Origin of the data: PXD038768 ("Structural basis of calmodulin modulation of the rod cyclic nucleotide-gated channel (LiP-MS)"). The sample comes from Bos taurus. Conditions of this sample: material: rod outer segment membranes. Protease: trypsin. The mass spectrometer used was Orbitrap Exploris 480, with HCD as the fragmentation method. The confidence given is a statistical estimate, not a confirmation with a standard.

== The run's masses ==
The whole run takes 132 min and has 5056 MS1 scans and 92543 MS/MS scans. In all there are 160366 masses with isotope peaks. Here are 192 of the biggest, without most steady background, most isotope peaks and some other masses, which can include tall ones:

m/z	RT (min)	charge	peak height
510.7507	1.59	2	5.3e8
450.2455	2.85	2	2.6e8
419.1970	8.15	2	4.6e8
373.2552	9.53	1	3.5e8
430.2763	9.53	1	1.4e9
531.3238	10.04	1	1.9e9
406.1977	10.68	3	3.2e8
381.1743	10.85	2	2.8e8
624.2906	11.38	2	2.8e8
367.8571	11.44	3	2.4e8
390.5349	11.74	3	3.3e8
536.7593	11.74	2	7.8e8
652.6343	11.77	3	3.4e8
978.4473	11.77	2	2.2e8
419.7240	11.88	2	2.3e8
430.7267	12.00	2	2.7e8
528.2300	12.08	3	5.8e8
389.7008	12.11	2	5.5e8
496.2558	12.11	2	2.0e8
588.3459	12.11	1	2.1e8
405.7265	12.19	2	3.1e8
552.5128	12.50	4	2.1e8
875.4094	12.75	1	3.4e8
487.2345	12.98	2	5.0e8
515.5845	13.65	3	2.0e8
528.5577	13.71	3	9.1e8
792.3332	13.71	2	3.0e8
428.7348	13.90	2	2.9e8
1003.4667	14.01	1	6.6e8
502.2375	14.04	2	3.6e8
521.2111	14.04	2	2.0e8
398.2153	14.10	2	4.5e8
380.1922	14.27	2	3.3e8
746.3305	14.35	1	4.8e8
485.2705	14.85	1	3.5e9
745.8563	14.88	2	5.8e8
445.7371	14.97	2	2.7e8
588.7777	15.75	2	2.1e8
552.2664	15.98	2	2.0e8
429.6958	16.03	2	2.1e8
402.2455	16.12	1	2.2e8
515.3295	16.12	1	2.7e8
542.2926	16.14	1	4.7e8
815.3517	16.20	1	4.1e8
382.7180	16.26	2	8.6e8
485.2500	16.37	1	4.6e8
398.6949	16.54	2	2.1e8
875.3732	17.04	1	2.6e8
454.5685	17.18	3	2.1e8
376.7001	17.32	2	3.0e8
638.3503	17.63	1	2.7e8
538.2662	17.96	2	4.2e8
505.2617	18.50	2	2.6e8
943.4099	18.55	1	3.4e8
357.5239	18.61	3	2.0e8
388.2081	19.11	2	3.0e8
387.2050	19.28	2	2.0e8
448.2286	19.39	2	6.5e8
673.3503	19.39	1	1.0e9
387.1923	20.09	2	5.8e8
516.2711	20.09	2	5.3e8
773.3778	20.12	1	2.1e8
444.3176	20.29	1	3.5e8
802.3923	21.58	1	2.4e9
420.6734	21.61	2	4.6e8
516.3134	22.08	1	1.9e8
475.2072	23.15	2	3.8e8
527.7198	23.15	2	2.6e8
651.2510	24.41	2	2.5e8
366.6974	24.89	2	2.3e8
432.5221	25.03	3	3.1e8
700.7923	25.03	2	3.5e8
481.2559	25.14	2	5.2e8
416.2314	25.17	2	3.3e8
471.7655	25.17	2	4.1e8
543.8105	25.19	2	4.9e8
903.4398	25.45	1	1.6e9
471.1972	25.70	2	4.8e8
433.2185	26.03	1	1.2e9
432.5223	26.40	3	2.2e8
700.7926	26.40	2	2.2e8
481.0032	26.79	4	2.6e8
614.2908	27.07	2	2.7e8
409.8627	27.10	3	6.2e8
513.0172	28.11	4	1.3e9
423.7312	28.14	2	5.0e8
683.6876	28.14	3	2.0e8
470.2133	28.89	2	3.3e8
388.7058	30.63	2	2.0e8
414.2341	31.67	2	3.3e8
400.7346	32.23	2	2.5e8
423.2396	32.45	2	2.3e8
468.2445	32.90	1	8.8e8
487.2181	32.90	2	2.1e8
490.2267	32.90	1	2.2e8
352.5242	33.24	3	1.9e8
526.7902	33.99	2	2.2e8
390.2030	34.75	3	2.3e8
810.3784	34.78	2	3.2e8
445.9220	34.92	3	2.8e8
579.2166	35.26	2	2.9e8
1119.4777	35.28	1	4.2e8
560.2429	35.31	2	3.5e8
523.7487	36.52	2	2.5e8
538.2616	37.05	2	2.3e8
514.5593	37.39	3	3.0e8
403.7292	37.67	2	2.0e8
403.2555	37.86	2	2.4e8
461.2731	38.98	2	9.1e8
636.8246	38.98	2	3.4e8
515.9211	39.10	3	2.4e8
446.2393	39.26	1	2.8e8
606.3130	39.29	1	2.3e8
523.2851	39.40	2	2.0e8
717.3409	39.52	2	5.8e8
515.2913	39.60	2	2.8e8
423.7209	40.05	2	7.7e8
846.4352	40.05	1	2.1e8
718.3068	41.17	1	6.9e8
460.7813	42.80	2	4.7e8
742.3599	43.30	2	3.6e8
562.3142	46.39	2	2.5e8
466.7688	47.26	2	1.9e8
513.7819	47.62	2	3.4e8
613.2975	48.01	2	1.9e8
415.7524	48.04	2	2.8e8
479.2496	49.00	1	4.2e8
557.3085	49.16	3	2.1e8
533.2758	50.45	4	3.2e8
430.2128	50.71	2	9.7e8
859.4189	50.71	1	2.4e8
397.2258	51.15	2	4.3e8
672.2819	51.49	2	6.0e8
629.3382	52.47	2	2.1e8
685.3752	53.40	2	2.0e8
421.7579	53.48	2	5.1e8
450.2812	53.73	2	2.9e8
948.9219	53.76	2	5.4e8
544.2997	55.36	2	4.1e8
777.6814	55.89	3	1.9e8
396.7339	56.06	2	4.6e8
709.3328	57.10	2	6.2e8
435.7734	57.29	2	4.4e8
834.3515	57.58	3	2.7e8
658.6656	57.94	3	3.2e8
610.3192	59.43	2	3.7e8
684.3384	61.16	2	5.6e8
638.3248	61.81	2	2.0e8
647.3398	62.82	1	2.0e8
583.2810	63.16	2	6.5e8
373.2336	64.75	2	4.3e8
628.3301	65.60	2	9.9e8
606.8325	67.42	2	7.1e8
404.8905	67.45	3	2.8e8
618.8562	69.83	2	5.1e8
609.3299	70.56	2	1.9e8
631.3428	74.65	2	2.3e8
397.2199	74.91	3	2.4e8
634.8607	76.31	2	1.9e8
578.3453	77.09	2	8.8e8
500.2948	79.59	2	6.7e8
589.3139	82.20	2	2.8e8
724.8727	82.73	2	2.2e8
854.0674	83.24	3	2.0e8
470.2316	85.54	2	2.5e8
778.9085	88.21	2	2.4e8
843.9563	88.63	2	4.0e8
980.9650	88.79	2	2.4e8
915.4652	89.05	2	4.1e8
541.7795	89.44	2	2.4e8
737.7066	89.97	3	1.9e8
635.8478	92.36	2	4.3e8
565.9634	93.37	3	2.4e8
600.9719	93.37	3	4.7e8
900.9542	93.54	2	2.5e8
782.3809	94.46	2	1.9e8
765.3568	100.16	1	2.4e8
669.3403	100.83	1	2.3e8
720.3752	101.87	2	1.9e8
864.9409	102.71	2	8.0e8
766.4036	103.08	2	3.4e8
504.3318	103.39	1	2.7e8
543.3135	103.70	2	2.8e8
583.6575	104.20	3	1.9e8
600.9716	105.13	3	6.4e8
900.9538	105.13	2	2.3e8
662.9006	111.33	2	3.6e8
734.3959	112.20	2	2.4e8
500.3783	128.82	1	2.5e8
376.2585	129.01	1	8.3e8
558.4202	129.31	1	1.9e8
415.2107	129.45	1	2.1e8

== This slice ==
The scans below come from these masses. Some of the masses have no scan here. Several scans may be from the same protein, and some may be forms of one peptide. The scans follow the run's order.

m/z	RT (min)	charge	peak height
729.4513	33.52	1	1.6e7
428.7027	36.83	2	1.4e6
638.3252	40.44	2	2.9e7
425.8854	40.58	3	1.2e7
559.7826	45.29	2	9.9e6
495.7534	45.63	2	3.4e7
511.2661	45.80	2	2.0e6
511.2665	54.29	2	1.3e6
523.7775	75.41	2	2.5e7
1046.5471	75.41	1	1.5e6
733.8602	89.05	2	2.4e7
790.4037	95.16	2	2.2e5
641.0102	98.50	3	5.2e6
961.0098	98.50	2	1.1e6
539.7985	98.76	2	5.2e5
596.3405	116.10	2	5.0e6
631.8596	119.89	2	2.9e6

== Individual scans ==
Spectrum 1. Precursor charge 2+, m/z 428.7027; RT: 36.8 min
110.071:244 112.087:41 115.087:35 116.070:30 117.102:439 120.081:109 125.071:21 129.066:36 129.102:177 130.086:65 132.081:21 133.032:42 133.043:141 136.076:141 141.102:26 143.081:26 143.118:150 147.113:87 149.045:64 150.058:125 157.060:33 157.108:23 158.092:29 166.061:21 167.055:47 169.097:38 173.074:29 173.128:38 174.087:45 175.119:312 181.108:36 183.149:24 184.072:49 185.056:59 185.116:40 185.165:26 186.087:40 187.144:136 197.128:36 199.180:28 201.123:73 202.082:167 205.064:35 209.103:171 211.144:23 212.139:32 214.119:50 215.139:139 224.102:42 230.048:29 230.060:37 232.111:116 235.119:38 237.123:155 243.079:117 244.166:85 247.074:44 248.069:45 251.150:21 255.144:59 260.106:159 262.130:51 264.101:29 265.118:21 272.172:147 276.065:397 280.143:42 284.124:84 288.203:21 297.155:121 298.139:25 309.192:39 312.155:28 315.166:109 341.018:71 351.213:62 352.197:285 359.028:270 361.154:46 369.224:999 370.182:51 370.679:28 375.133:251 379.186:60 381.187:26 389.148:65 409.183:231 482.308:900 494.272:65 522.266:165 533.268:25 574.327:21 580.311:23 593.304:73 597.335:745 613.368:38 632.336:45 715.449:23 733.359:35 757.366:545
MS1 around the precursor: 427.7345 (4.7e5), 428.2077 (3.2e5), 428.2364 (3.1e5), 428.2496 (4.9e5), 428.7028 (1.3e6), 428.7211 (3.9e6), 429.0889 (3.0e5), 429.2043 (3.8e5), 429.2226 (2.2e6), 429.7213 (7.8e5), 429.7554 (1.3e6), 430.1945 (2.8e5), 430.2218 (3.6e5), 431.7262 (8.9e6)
Peak labels: 110.071 [immonium H], 150.058 [y1], 181.108 [a2], 209.103 [b2], 247.074 [y2-NH3], 262.130 [b3-H2O], 264.101 [y2], 280.143 [b3], 297.155 [b6 2+], 381.187 [a4], 409.183 [b4], 494.272 [a5], 522.266 [b5], 593.304 [b6]
Candidates:
* HAAEIANM: 70%
* something else: 30%
From: Retinal guanylyl cyclase 1 (GUCY2D, P55203) (or a close relative), if the peptide is right

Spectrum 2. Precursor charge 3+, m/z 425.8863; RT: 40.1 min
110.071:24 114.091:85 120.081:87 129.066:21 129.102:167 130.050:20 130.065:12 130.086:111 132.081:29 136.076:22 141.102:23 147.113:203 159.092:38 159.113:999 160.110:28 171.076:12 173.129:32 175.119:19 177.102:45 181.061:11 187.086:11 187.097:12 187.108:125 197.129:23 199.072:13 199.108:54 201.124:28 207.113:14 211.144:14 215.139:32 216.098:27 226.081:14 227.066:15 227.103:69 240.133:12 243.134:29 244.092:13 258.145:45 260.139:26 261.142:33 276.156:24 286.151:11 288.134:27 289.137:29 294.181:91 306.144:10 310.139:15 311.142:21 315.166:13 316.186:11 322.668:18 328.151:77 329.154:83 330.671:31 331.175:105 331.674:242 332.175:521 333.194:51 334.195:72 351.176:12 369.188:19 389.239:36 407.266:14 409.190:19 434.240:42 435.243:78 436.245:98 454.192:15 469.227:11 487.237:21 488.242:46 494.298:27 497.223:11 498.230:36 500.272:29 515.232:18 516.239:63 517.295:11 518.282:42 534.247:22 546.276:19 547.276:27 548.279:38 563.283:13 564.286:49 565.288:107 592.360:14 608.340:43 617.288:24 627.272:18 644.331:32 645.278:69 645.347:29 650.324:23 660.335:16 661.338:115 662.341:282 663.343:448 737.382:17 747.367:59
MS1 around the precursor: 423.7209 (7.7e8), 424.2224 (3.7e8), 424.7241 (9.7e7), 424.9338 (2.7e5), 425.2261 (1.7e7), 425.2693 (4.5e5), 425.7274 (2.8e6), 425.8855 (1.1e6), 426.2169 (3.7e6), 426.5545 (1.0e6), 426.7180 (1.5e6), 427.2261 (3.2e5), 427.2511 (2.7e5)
Peak labels: 129.102 [y1-H2O], 130.086 [y1-NH3], 147.113 [y1], 258.145 [y2-H2O], 276.156 [y2], 286.151 [b2], 316.186 [y5 2+], 369.188 [b3-H2O], 389.239 [y3], 487.237 [y8-NH3 2+], 488.242 [a4], 498.230 [b4-H2O], 500.272 [y4-H2O], 516.239 [b4], 518.282 [y4], 565.288 [y9-NH3 2+], 617.288 [a5], 627.272 [b5-H2O], 645.278 [b5]
Candidates:
* ERTEELELEK: 45%
* ERTEELEIEK: 45%
Mass alone cannot separate the I and L versions.
From: Retinal guanylyl cyclase 1 (GUCY2D, P55203) (or a close relative)

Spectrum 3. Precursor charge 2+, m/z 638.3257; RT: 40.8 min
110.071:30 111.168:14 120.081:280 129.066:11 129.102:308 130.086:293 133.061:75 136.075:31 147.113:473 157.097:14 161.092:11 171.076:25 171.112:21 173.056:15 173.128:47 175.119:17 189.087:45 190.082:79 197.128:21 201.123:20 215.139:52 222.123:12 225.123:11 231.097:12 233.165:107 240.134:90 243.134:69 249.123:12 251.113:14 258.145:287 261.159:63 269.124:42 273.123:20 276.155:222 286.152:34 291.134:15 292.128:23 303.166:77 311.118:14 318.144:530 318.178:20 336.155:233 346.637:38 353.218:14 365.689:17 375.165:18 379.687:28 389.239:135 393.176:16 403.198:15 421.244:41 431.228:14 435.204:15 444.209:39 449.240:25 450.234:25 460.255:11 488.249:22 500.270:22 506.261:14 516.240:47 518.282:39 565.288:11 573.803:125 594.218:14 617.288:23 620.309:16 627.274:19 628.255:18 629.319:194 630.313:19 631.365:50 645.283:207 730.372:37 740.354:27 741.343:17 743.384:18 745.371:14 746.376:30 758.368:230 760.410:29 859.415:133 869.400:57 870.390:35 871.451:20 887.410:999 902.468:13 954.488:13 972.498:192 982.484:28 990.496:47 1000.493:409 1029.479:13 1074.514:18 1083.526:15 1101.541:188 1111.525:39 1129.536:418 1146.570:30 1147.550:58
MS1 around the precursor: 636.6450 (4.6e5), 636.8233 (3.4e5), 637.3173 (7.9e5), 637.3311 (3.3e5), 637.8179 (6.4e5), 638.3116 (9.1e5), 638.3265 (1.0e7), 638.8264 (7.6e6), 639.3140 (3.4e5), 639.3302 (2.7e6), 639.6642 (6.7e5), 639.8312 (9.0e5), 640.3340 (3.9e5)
Peak labels: 129.102 [y1-H2O], 130.086 [y1-NH3], 147.113 [y1], 215.139 [internal EL-CO], 225.123 [internal EL-H2O], 231.097 [internal TE], 243.134 [internal EL], 258.145 [y2-H2O], 269.124 [b2-NH3], 276.155 [y2], 286.152 [b2], 379.687 [b6 2+], 389.239 [y3], 435.204 [b7-H2O 2+], 444.209 [b7 2+], 488.249 [a4], 500.270 [y4-H2O], 516.240 [b4], 518.282 [y4], 565.288 [y9-NH3 2+], 573.803 [y9 2+], 617.288 [a5], 627.274 [b5-H2O], 628.255 [b5-NH3], 629.319 [parent-H2O 2+], 631.365 [y5], 645.283 [b5], 730.372 [a6], 740.354 [b6-H2O], 741.343 [b6-NH3], 743.384 [y6-NH3], 758.368 [b6], 760.410 [y6], 859.415 [a7], 869.400 [b7-H2O], 870.390 [b7-NH3], 887.410 [b7], 972.498 [a8], 982.484 [b8-H2O], 990.496 [y8], 1000.493 [b8], 1101.541 [a9], 1111.525 [b9-H2O], 1129.536 [b9]
Candidates:
* ERTEELELEK: 50%
* ERTEELEIEK: 50%
Mass alone cannot separate the I and L versions.
From: Retinal guanylyl cyclase 1 (GUCY2D, P55203) (or a close relative)

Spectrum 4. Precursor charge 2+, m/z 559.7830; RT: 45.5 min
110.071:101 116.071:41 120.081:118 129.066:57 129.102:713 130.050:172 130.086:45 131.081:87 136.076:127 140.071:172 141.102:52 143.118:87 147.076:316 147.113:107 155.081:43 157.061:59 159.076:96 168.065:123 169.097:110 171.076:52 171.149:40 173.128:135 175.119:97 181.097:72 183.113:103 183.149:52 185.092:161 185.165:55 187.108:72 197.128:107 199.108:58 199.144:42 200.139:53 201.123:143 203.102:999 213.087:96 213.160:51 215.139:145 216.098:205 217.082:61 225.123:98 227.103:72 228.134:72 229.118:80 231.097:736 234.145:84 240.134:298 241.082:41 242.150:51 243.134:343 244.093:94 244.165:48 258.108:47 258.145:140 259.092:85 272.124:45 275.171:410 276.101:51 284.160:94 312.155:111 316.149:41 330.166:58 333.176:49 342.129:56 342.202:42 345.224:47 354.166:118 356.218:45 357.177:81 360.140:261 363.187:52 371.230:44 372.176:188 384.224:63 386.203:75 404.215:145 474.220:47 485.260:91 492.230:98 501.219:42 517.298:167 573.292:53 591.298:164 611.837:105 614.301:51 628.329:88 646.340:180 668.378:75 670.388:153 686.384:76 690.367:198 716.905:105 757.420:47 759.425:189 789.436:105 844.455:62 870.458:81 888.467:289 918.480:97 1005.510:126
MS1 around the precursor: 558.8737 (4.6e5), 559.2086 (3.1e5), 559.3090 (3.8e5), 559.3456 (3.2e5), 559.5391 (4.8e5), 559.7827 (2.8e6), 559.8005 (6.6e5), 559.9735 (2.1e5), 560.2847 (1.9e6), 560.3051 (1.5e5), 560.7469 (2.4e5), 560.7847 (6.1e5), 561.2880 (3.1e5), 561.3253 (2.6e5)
Peak labels: 129.066 [y1-H2O], 130.050 [y1-NH3], 147.076 [y1], 203.102 [a2], 213.087 [b2-H2O], 231.097 [b2], 258.145 [y2-NH3], 275.171 [y2], 342.129 [b3-H2O], 354.166 [internal EEL-H2O], 356.218 [internal LEL], 360.140 [b3], 371.230 [internal LEK], 372.176 [internal EEL], 386.203 [y3-H2O], 404.215 [y3], 485.260 [internal ELEL], 501.219 [internal EELE], 517.298 [y4], 628.329 [y5-H2O], 646.340 [y5], 759.425 [y6], 870.458 [y7-H2O], 888.467 [y7]
Candidates:
* TEELELEKQ: 50%
* TEELEIEKQ: 50%
Mass alone cannot separate the I and L versions.
From: Retinal guanylyl cyclase 1 (GUCY2D, P55203) (or a close relative)

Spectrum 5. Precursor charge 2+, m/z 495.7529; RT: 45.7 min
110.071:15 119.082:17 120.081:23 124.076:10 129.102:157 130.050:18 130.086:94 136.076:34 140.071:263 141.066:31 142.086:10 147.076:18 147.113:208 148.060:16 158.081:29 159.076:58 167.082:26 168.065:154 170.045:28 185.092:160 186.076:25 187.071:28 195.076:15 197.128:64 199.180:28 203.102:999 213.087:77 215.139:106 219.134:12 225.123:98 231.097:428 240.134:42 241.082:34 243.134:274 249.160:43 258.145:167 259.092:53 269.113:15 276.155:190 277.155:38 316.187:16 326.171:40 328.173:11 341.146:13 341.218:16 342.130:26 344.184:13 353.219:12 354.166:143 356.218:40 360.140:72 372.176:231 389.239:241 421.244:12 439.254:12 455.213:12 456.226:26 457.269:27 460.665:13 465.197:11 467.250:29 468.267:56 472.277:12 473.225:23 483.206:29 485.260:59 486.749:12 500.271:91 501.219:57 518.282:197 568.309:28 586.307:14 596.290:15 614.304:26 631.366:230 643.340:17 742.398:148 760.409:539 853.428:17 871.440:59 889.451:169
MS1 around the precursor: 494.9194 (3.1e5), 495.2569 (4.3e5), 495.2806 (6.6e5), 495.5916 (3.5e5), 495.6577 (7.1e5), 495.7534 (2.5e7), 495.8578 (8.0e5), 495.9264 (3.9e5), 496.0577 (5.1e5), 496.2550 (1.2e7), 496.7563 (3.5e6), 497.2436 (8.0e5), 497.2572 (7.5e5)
Peak labels: 129.102 [y1-H2O], 130.086 [y1-NH3], 147.113 [y1], 203.102 [a2], 213.087 [b2-H2O], 215.139 [internal EL-CO], 225.123 [internal EL-H2O], 231.097 [b2], 241.082 [internal EE-H2O], 243.134 [internal EL], 258.145 [y2-H2O], 259.092 [internal EE], 276.155 [y2], 316.187 [y5 2+], 342.130 [b3-H2O], 354.166 [internal EEL-H2O], 356.218 [internal LEL], 360.140 [b3], 372.176 [internal EEL], 389.239 [y3], 455.213 [b4-H2O], 473.225 [b4], 485.260 [internal ELEL], 486.749 [parent-H2O 2+], 500.271 [y4-H2O], 501.219 [internal EELE], 518.282 [y4], 631.366 [y5], 742.398 [y6-H2O], 760.409 [y6], 871.440 [y7-H2O], 889.451 [y7]
Candidates:
* TEELELEK: 50%
* TEELEIEK: 50%
Mass alone cannot separate the I and L versions.
From: Retinal guanylyl cyclase 1 (GUCY2D, P55203) (or a close relative)

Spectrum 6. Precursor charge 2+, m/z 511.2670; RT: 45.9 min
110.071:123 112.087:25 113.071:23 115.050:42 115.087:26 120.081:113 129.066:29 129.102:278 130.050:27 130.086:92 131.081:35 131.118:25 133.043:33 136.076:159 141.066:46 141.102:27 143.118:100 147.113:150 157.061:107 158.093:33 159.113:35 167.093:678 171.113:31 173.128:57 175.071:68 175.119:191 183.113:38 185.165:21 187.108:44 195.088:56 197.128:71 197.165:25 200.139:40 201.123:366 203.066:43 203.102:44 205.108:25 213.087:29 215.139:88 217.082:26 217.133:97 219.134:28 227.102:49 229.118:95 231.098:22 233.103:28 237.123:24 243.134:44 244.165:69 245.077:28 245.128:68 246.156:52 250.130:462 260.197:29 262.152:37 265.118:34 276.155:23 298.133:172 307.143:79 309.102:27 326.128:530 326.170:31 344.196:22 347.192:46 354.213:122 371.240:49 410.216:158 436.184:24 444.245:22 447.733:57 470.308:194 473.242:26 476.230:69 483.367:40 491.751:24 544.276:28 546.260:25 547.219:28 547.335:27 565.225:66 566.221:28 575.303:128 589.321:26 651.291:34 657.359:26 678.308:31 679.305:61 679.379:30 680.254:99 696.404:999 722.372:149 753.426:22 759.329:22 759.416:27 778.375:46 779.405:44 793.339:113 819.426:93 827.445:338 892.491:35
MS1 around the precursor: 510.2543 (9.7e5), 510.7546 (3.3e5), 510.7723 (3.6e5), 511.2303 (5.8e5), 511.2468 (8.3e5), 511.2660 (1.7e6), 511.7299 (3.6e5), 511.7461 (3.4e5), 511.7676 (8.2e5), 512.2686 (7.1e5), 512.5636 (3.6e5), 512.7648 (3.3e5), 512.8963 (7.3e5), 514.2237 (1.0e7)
Peak labels: 110.071 [immonium H], 112.087 [immonium R-NH3], 158.093 [y1-NH3], 167.093 [a1], 175.119 [y1], 298.133 [a2], 326.128 [b2], 326.170 [internal PEV], 354.213 [y3-NH3], 371.240 [y3], 470.308 [y4], 651.291 [b5], 679.379 [y6-NH3], 696.404 [y6], 827.445 [y7]
Candidates:
* H[Carbamidomethyl]MPEVPVR: 60%
* [Carbamidomethyl]-HMPEVPVR: 30%
The peaks do not settle the modification site.
From: Retinal guanylyl cyclase 1 (GUCY2D, P55203) (or a close relative)

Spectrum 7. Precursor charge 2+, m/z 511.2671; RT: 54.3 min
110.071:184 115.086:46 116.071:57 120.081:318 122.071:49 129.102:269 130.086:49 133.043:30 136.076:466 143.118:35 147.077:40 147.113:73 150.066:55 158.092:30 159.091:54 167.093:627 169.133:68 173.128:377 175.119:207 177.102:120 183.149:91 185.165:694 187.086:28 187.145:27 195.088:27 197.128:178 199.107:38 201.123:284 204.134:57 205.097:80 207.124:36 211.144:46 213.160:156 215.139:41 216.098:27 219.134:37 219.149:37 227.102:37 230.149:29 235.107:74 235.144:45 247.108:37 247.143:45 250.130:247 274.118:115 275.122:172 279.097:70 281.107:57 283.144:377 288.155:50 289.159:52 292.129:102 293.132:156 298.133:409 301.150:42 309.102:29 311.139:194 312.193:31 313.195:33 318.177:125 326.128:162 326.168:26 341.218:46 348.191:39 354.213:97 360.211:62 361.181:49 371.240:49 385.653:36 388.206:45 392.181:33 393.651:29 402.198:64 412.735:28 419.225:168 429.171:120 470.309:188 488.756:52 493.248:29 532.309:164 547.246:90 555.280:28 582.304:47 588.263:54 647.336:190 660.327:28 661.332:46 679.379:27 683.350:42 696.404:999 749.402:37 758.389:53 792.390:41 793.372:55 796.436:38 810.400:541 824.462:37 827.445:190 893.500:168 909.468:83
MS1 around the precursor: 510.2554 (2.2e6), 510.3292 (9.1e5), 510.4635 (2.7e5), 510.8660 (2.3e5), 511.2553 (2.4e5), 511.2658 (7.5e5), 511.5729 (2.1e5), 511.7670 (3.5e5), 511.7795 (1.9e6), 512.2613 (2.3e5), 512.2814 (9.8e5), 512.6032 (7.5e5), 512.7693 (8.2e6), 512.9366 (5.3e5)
Peak labels: 110.071 [immonium H], 158.092 [y1-NH3], 167.093 [a1], 175.119 [y1], 298.133 [a2], 326.128 [b2], 354.213 [y3-NH3], 371.240 [y3], 470.309 [y4], 679.379 [y6-NH3], 696.404 [y6], 827.445 [y7]
Candidates:
* H[Carbamidomethyl]MPEVPVR: 70%
* [Carbamidomethyl]-HMPEVPVR: 20%
The peaks do not settle the modification site.
From: Retinal guanylyl cyclase 1 (GUCY2D, P55203) (or a close relative)

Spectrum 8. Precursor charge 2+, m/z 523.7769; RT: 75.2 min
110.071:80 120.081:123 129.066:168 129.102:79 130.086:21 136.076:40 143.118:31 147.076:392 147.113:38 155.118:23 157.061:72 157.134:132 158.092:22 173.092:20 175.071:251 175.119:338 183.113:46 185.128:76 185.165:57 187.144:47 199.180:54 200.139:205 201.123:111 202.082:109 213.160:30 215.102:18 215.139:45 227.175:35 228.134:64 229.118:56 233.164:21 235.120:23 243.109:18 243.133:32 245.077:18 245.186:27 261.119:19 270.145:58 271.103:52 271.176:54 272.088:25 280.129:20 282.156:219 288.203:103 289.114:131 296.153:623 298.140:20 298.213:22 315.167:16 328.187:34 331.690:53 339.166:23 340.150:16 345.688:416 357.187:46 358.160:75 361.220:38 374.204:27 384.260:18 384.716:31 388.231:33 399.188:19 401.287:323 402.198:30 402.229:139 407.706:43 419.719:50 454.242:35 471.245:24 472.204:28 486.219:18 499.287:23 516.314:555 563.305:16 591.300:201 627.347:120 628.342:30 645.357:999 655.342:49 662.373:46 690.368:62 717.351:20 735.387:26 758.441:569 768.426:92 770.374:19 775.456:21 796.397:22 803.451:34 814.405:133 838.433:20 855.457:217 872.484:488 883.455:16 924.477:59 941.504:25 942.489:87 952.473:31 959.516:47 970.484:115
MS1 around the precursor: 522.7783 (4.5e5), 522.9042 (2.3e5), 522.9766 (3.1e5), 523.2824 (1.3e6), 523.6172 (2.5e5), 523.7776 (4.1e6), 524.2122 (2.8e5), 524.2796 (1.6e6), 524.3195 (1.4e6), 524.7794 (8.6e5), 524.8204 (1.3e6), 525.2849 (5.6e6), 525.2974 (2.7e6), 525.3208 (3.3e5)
Peak labels: 147.076 [a2], 157.061 [b2-H2O], 158.092 [y1-NH3], 175.071 [b2], 175.119 [y1], 199.180 [internal LI-CO], 200.139 [internal NL-CO], 201.123 [internal DL-CO], 202.082 [internal SN], 215.139 [internal LE-CO], 227.175 [internal LI], 228.134 [internal NL], 229.118 [internal DL], 243.133 [internal LE], 245.077 [internal ED], 261.119 [a3], 271.103 [b3-H2O], 271.176 [y2-NH3], 272.088 [b3-NH3], 288.203 [y2], 289.114 [b3], 315.167 [internal SNL], 340.150 [internal LED-H2O], 358.160 [internal LED], 374.204 [a4], 384.260 [y3-NH3], 401.287 [y3], 402.198 [b4], 471.245 [internal LEDL], 472.204 [internal NLED], 499.287 [y4-NH3], 516.314 [y4], 627.347 [y5-H2O], 645.357 [y5], 758.441 [y6], 855.457 [y7-NH3], 872.484 [y7], 941.504 [y8-H2O], 942.489 [y8-NH3], 959.516 [y8]
Candidates:
* SSNLEDLIR: 99%
From: Retinal guanylyl cyclase 1 (GUCY2D, P55203)

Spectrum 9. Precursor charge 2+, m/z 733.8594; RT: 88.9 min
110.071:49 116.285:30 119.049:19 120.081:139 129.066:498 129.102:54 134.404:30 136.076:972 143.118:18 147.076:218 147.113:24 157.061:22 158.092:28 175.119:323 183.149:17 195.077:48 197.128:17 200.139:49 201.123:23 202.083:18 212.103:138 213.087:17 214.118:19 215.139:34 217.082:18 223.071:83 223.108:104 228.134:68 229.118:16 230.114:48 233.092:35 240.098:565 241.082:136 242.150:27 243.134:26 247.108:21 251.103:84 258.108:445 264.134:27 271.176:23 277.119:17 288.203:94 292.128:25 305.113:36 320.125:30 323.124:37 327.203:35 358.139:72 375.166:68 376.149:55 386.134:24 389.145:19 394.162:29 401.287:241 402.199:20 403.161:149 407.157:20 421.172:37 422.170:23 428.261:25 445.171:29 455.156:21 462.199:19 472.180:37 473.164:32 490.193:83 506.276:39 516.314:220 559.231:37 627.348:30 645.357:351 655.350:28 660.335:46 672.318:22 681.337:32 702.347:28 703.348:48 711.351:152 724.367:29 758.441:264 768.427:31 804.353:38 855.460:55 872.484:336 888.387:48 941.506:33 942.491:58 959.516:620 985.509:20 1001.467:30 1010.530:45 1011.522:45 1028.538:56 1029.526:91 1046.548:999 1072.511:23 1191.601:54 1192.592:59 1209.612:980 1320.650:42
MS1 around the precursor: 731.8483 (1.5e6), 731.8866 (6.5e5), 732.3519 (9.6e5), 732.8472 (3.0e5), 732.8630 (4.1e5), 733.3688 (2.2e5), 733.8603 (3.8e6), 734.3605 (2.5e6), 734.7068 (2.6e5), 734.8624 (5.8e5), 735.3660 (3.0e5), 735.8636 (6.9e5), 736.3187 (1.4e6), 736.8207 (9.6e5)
Compared with scan 8, the neutral mass is about 420.17 Da heavier. Recurring here: that scan's y1, y2, y3, y4, y5, y6, y7 and y8.
Peak labels: 136.076 [immonium Y], 158.092 [y1-NH3], 175.119 [y1], 200.139 [internal NL-CO], 201.123 [internal DL-CO], 202.083 [internal SN], 215.139 [internal LE-CO], 223.108 [internal YS-CO], 228.134 [internal NL], 229.118 [internal DL], 230.114 [a2], 233.092 [internal YS-H2O], 240.098 [b2-H2O], 241.082 [b2-NH3], 243.134 [internal LE], 251.103 [internal YS], 258.108 [b2], 264.134 [internal QY-CO], 271.176 [y2-NH3], 288.203 [y2], 292.128 [internal QY], 401.287 [y3], 402.199 [internal SSNL], 403.161 [b3-H2O], 421.172 [b3], 490.193 [b4-H2O], 516.314 [y4], 627.348 [y5-H2O], 645.357 [y5], 660.335 [y11-H2O 2+], 758.441 [y6], 804.353 [b7-H2O], 855.460 [y7-NH3], 872.484 [y7], 941.506 [y8-H2O], 942.491 [y8-NH3], 959.516 [y8], 1028.538 [y9-H2O], 1029.526 [y9-NH3], 1046.548 [y9], 1191.601 [y10-H2O], 1192.592 [y10-NH3], 1209.612 [y10], 1320.650 [y11-NH3]
Candidates:
* EQYSSNLEDLIR: 99%
From: Retinal guanylyl cyclase 1 (GUCY2D, P55203)

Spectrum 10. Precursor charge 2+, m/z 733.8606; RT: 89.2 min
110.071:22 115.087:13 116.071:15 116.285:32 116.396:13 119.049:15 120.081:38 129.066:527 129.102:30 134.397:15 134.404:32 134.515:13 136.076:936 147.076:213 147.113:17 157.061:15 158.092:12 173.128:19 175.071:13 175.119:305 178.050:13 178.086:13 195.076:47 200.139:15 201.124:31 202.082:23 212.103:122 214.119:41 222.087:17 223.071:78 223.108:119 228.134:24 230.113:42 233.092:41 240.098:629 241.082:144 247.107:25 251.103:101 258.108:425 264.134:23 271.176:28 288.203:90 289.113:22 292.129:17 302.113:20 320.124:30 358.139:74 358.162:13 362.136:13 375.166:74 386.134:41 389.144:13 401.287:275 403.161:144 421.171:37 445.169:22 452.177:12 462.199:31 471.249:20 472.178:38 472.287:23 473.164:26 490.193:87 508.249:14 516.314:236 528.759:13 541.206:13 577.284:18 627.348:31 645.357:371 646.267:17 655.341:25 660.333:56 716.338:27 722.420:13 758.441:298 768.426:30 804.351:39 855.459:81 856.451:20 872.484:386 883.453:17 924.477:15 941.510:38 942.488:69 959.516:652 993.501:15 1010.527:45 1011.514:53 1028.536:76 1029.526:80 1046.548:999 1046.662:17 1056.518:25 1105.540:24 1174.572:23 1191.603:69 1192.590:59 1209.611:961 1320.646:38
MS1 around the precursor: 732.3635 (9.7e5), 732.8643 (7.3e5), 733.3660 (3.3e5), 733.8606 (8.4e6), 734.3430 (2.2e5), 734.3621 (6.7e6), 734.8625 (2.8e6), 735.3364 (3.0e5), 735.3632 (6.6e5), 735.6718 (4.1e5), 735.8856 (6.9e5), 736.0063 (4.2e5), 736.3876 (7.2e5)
The same precursor as scan 9 and at about the same time. Recurring here: scan 9's y3, y4, y5, y6, y7, y8, y9 and y10.
Peak labels: 136.076 [immonium Y], 147.076 [internal SS-CO], 157.061 [internal SS-H2O], 158.092 [y1-NH3], 175.071 [internal SS], 175.119 [y1], 200.139 [internal NL-CO], 202.082 [internal SN], 223.108 [internal YS-CO], 228.134 [internal NL], 230.113 [a2], 233.092 [internal YS-H2O], 240.098 [b2-H2O], 241.082 [b2-NH3], 251.103 [internal YS], 258.108 [b2], 264.134 [internal QY-CO], 271.176 [y2-NH3], 288.203 [y2], 289.113 [internal SSN], 292.129 [internal QY], 358.162 [internal LED], 401.287 [y3], 403.161 [b3-H2O], 421.171 [b3], 452.177 [internal YSSN], 490.193 [b4-H2O], 516.314 [y4], 627.348 [y5-H2O], 645.357 [y5], 660.333 [y11-H2O 2+], 758.441 [y6], 804.351 [b7-H2O], 855.459 [y7-NH3], 872.484 [y7], 941.510 [y8-H2O], 942.488 [y8-NH3], 959.516 [y8], 1028.536 [y9-H2O], 1029.526 [y9-NH3], 1046.548 [y9], 1191.603 [y10-H2O], 1192.590 [y10-NH3], 1209.611 [y10], 1320.646 [y11-NH3]
Candidates:
* EQYSSNLEDLIR: 99%
From: Retinal guanylyl cyclase 1 (GUCY2D, P55203)

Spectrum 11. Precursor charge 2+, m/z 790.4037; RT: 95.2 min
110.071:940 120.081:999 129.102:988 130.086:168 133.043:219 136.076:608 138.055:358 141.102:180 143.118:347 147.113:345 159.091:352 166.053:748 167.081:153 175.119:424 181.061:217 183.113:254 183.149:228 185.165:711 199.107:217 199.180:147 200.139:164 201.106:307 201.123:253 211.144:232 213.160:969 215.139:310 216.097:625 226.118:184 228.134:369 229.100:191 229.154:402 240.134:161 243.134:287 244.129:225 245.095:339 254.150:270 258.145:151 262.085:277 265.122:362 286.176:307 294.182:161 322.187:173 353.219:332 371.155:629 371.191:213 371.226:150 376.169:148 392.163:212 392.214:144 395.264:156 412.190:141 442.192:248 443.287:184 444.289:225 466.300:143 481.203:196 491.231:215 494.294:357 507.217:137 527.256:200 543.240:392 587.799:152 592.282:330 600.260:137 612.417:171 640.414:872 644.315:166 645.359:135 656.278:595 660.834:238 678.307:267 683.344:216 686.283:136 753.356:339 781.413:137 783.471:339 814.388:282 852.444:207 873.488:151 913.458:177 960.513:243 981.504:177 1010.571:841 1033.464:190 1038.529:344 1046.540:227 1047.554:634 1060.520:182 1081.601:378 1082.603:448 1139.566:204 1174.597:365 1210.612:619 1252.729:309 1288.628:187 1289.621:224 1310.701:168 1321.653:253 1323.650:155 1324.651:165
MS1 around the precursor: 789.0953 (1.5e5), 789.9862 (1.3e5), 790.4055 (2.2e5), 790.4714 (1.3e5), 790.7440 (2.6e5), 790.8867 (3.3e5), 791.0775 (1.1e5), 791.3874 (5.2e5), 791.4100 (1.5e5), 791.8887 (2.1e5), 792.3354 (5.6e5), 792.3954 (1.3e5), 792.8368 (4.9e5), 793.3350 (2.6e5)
Peak labels: 136.076 [immonium Y], 175.119 [y1], 215.139 [a2], 243.134 [b2], 371.191 [b3], 645.359 [y5], 660.834 [y11-NH3 2+], 1046.540 [y9]
Candidates:
* LEQYSSNLEDLIR: 35%
* something else: 65%
From: Retinal guanylyl cyclase 1 (GUCY2D, P55203), if the peptide is right

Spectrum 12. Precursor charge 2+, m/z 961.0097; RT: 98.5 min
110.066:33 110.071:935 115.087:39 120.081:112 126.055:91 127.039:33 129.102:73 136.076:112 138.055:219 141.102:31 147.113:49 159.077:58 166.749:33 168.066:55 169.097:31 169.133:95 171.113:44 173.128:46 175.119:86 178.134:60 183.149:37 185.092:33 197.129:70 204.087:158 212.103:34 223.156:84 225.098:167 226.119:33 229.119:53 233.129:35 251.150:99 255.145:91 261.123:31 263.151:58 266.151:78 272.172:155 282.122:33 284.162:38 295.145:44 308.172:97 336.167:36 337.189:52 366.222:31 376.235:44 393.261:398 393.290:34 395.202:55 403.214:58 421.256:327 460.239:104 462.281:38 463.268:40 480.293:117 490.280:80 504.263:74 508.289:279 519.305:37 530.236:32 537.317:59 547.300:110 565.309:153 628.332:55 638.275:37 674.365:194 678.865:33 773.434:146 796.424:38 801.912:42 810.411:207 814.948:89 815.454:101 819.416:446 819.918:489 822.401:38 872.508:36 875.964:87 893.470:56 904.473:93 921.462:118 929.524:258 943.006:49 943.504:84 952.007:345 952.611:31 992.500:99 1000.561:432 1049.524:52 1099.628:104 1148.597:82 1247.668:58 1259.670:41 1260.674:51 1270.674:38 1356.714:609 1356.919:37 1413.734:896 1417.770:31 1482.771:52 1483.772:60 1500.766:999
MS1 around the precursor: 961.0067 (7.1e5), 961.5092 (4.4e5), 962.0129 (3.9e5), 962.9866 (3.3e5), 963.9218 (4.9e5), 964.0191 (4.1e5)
Peak labels: 110.071 [immonium H], 171.113 [b2], 175.119 [y1], 223.156 [internal LH-CO], 225.098 [internal HS], 251.150 [internal LH], 255.145 [y2-NH3], 272.172 [y2], 282.122 [internal HSG], 308.172 [internal GLH], 393.261 [a4], 395.202 [internal GLHS], 403.214 [y3], 421.256 [b4], 480.293 [a5], 490.280 [b5-H2O], 504.263 [y4], 508.289 [b5], 537.317 [a6], 547.300 [b6-H2O], 565.309 [b6], 674.365 [y6], 678.865 [y13 2+], 773.434 [y7], 810.411 [y16-H2O 2+], 819.416 [y16 2+], 819.918 [y16 2+ isotope], 822.401 [b8], 872.508 [y8], 875.964 [y17 2+], 893.470 [a9], 904.473 [y18 2+], 921.462 [b9], 929.524 [y9], 952.007 [parent-H2O 2+], 992.500 [b10], 1000.561 [y10], 1049.524 [b11], 1099.628 [y11], 1148.597 [b12], 1247.668 [b13], 1259.670 [y12], 1260.674 [y12 isotope], 1356.714 [y13], 1413.734 [y14], 1417.770 [b15], 1482.771 [y15-H2O], 1483.772 [y15-H2O isotope], 1500.766 [y15]
Candidates:
* IGLHSGPC[Carbamidomethyl]VAGVVGLTMPR: 99%
From: Retinal guanylyl cyclase 1 (GUCY2D, P55203)

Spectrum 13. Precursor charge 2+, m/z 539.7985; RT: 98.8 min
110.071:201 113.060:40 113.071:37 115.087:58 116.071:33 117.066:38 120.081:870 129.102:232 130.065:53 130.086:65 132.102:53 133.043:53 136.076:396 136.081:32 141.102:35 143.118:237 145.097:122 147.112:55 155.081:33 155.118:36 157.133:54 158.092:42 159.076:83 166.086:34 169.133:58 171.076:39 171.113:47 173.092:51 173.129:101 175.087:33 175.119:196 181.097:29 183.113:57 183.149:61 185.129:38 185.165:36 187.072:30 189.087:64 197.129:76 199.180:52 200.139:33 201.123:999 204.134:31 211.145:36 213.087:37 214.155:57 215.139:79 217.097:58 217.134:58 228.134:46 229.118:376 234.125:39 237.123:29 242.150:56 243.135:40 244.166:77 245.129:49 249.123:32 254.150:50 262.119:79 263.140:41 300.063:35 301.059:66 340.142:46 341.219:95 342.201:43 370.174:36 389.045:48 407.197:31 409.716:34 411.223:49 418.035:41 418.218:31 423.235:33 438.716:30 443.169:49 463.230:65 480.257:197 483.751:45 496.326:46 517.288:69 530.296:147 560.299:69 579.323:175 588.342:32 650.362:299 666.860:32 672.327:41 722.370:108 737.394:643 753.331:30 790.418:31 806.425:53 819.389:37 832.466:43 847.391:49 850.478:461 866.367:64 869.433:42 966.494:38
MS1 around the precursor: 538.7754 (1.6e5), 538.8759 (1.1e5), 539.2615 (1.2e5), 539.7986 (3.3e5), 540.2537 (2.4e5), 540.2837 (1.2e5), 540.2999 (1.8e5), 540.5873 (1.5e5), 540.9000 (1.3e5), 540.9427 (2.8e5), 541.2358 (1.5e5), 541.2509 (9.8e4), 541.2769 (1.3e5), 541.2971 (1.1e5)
Peak labels: 120.081 [immonium F], 143.118 [internal AV-CO], 158.092 [y1-NH3], 159.076 [internal SA], 171.113 [internal AV], 175.119 [y1], 201.123 [a2], 228.134 [internal AVG], 229.118 [b2], 249.123 [internal TF], 342.201 [b3], 411.223 [b4-H2O], 423.235 [y3], 463.230 [y4-NH3], 480.257 [y4], 579.323 [y5], 650.362 [y6], 737.394 [y7], 832.466 [y8-H2O], 850.478 [y8]
Candidates:
* DILSAVGTFR: 99%
From: Retinal guanylyl cyclase 1 (GUCY2D, P55203)

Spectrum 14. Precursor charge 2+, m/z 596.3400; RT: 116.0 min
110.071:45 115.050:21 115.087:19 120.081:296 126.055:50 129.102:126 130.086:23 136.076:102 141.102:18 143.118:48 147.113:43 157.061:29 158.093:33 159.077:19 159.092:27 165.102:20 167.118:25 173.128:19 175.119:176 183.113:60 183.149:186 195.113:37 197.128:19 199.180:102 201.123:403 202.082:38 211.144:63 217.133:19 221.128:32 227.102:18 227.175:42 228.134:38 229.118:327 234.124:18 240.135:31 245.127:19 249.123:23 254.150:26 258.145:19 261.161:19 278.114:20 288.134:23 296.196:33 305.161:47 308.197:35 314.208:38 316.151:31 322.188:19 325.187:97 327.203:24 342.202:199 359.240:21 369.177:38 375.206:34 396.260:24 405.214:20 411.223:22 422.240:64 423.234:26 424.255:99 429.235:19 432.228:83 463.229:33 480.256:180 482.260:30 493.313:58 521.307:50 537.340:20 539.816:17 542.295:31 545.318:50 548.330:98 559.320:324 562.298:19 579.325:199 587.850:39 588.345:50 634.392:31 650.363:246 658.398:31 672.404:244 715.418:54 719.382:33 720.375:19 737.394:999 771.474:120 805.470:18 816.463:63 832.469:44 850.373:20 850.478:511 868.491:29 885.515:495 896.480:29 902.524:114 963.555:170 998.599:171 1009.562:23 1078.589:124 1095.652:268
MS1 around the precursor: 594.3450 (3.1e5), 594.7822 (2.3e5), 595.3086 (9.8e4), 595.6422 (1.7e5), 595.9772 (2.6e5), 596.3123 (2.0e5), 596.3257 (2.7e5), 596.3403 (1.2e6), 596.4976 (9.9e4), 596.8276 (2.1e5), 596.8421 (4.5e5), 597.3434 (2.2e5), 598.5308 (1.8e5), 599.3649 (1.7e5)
Relative to scan 13, the neutral mass is about 113.08 Da heavier. The peaks in common include scan 13's y1, y3, y4, y5, y6, y7 and y8. Shifted by that mass: scan 13's b2 to 342.202 (b3 here).
Peak labels: 120.081 [immonium F], 158.093 [y1-NH3], 159.077 [internal SA], 175.119 [y1], 199.180 [internal IL-CO], 201.123 [a2], 221.128 [internal TF-CO], 227.175 [internal IL], 228.134 [internal AVG], 229.118 [b2], 240.135 [internal SAV-H2O], 249.123 [internal TF], 258.145 [internal SAV], 305.161 [y2-NH3], 314.208 [a3], 322.188 [y2], 342.202 [b3], 405.214 [internal VGTF], 423.234 [y3], 429.235 [internal DILS], 463.229 [y4-NH3], 480.256 [y4], 562.298 [y5-NH3], 579.325 [y5], 650.363 [y6], 719.382 [y7-H2O], 737.394 [y7], 832.469 [y8-H2O], 850.478 [y8], 963.555 [y9], 1078.589 [y10]
Candidates:
* LDILSAVGTFR: 99%
From: Retinal guanylyl cyclase 1 (GUCY2D, P55203)

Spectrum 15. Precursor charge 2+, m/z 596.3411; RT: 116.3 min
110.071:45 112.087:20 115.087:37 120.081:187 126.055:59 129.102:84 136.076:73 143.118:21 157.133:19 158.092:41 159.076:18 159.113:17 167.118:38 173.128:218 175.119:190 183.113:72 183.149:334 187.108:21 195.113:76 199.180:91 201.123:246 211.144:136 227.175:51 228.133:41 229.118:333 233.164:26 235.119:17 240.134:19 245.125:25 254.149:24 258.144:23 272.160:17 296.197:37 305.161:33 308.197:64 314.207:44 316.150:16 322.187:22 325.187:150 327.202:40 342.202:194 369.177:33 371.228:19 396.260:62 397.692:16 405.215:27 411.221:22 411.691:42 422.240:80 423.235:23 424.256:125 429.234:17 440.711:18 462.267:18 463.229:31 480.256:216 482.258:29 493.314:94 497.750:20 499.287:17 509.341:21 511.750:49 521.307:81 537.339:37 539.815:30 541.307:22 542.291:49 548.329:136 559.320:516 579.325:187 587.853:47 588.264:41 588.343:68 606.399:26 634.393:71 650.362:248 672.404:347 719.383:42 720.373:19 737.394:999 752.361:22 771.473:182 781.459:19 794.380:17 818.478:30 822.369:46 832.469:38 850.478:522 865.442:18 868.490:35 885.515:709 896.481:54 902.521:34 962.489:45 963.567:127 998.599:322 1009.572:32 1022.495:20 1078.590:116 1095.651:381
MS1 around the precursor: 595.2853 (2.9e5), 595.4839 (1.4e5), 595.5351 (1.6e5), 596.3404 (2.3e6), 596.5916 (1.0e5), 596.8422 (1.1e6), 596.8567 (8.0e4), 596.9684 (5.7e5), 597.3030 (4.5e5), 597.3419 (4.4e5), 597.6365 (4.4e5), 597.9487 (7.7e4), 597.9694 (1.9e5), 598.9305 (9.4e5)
The same precursor as scan 14 and at about the same time. The peaks in common include that scan's y3, y4, y5, y6, y7, y8, y9 and y10.
Peak labels: 112.087 [immonium R-NH3], 120.081 [immonium F], 158.092 [y1-NH3], 175.119 [y1], 201.123 [a2], 228.133 [internal AVG], 229.118 [b2], 240.134 [internal SAV-H2O], 254.149 [internal LSA-H2O], 258.144 [internal SAV], 272.160 [internal LSA], 305.161 [y2-NH3], 314.207 [a3], 322.187 [y2], 342.202 [b3], 371.228 [internal LSAV], 405.215 [internal VGTF], 423.235 [y3], 429.234 [internal DILS], 463.229 [y4-NH3], 480.256 [y4], 579.325 [y5], 650.362 [y6], 719.383 [y7-H2O], 720.373 [y7-NH3], 737.394 [y7], 832.469 [y8-H2O], 850.478 [y8], 963.567 [y9], 1078.590 [y10]
Candidates:
* LDILSAVGTFR: 99%
From: Retinal guanylyl cyclase 1 (GUCY2D, P55203)

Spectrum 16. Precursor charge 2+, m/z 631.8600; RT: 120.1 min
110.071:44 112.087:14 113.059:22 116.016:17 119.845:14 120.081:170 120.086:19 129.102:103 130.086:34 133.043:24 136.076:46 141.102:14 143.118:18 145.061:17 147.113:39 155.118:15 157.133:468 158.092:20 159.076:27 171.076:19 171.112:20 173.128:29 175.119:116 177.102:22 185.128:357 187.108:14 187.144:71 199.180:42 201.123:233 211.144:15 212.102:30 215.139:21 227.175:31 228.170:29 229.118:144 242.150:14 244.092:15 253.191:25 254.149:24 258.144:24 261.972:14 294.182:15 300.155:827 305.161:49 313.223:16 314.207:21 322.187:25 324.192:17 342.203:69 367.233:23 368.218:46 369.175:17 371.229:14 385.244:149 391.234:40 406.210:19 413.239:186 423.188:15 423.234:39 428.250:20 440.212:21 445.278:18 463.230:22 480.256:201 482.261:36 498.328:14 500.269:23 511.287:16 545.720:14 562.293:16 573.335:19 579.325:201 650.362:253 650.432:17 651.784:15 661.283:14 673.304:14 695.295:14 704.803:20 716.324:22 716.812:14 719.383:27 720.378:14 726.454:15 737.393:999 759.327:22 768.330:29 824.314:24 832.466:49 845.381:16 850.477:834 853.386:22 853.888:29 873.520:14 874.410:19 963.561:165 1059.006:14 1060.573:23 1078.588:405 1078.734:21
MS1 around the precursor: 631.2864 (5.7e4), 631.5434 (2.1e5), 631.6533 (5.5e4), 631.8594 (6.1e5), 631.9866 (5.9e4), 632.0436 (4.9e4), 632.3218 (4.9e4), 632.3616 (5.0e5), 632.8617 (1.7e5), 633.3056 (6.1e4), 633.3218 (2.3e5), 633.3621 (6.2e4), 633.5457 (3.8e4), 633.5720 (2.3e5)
Against scan 15, this peptide measures about 71.04 Da heavier. Shared peaks include that scan's y3, y4, y5, y6, y7, y8, y9 and y10. Moved by the same mass: scan 15's b2 to 300.155 (b3 here), b3 to 413.239 (b4 here).
Peak labels: 112.087 [immonium R-NH3], 120.081 [immonium F], 143.118 [internal AV-CO], 157.133 [a2], 158.092 [y1-NH3], 159.076 [internal SA], 171.112 [internal AV], 173.128 [internal LS-CO], 175.119 [y1], 185.128 [b2], 199.180 [internal IL-CO], 201.123 [internal LS], 227.175 [internal IL], 229.118 [internal LD], 258.144 [internal SAV], 300.155 [b3], 305.161 [y2-NH3], 314.207 [internal ILS], 322.187 [y2], 342.203 [internal LDI], 371.229 [internal LSAV], 385.244 [a4], 406.210 [y3-NH3], 413.239 [b4], 423.234 [y3], 463.230 [y4-NH3], 480.256 [y4], 562.293 [y5-NH3], 579.325 [y5], 650.362 [y6], 719.383 [y7-H2O], 737.393 [y7], 832.466 [y8-H2O], 850.477 [y8], 963.561 [y9], 1060.573 [y10-H2O], 1078.588 [y10]
Candidates:
* ALDILSAVGTFR: 99%
From: Retinal guanylyl cyclase 1 (GUCY2D, P55203)

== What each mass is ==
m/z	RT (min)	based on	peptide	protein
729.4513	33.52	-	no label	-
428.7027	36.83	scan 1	HAAEIANM (uncertain)	GUCY2D (or a close relative), if the peptide is right
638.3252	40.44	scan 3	ERTEELELEK (I or L uncertain)	GUCY2D (or a close relative)
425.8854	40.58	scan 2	ERTEELELEK (I or L uncertain)	GUCY2D (or a close relative)
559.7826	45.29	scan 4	TEELELEKQ (I or L uncertain)	GUCY2D (or a close relative)
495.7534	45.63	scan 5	TEELELEK (I or L uncertain)	GUCY2D (or a close relative)
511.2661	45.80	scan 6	H[Carbamidomethyl]MPEVPVR (site uncertain)	GUCY2D (or a close relative)
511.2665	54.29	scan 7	H[Carbamidomethyl]MPEVPVR (site uncertain)	GUCY2D (or a close relative)
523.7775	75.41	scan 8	SSNLEDLIR	GUCY2D
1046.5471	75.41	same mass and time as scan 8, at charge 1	SSNLEDLIR	GUCY2D
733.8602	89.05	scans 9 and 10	EQYSSNLEDLIR	GUCY2D
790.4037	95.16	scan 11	LEQYSSNLEDLIR (only a guess)	GUCY2D, if the peptide is right
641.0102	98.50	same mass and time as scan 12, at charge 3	IGLHSGPC[Carbamidomethyl]VAGVVGLTMPR	GUCY2D
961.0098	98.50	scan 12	IGLHSGPC[Carbamidomethyl]VAGVVGLTMPR	GUCY2D
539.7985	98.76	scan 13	DILSAVGTFR	GUCY2D
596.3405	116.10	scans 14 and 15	LDILSAVGTFR	GUCY2D
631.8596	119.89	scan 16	ALDILSAVGTFR	GUCY2D

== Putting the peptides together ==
- Scans 2, 3, 4, 5, 6, 7, 8, 9, 10, 12, 13, 14, 15 and 16: 10 peptides of Retinal guanylyl cyclase 1 (GUCY2D, P55203). These scans cover residues 830-852, 958-969, 972-979 and 982-1000 of its 1110 residues. 4 of the peptides could also come from a close relative. Scans 1 and 11 may belong here too.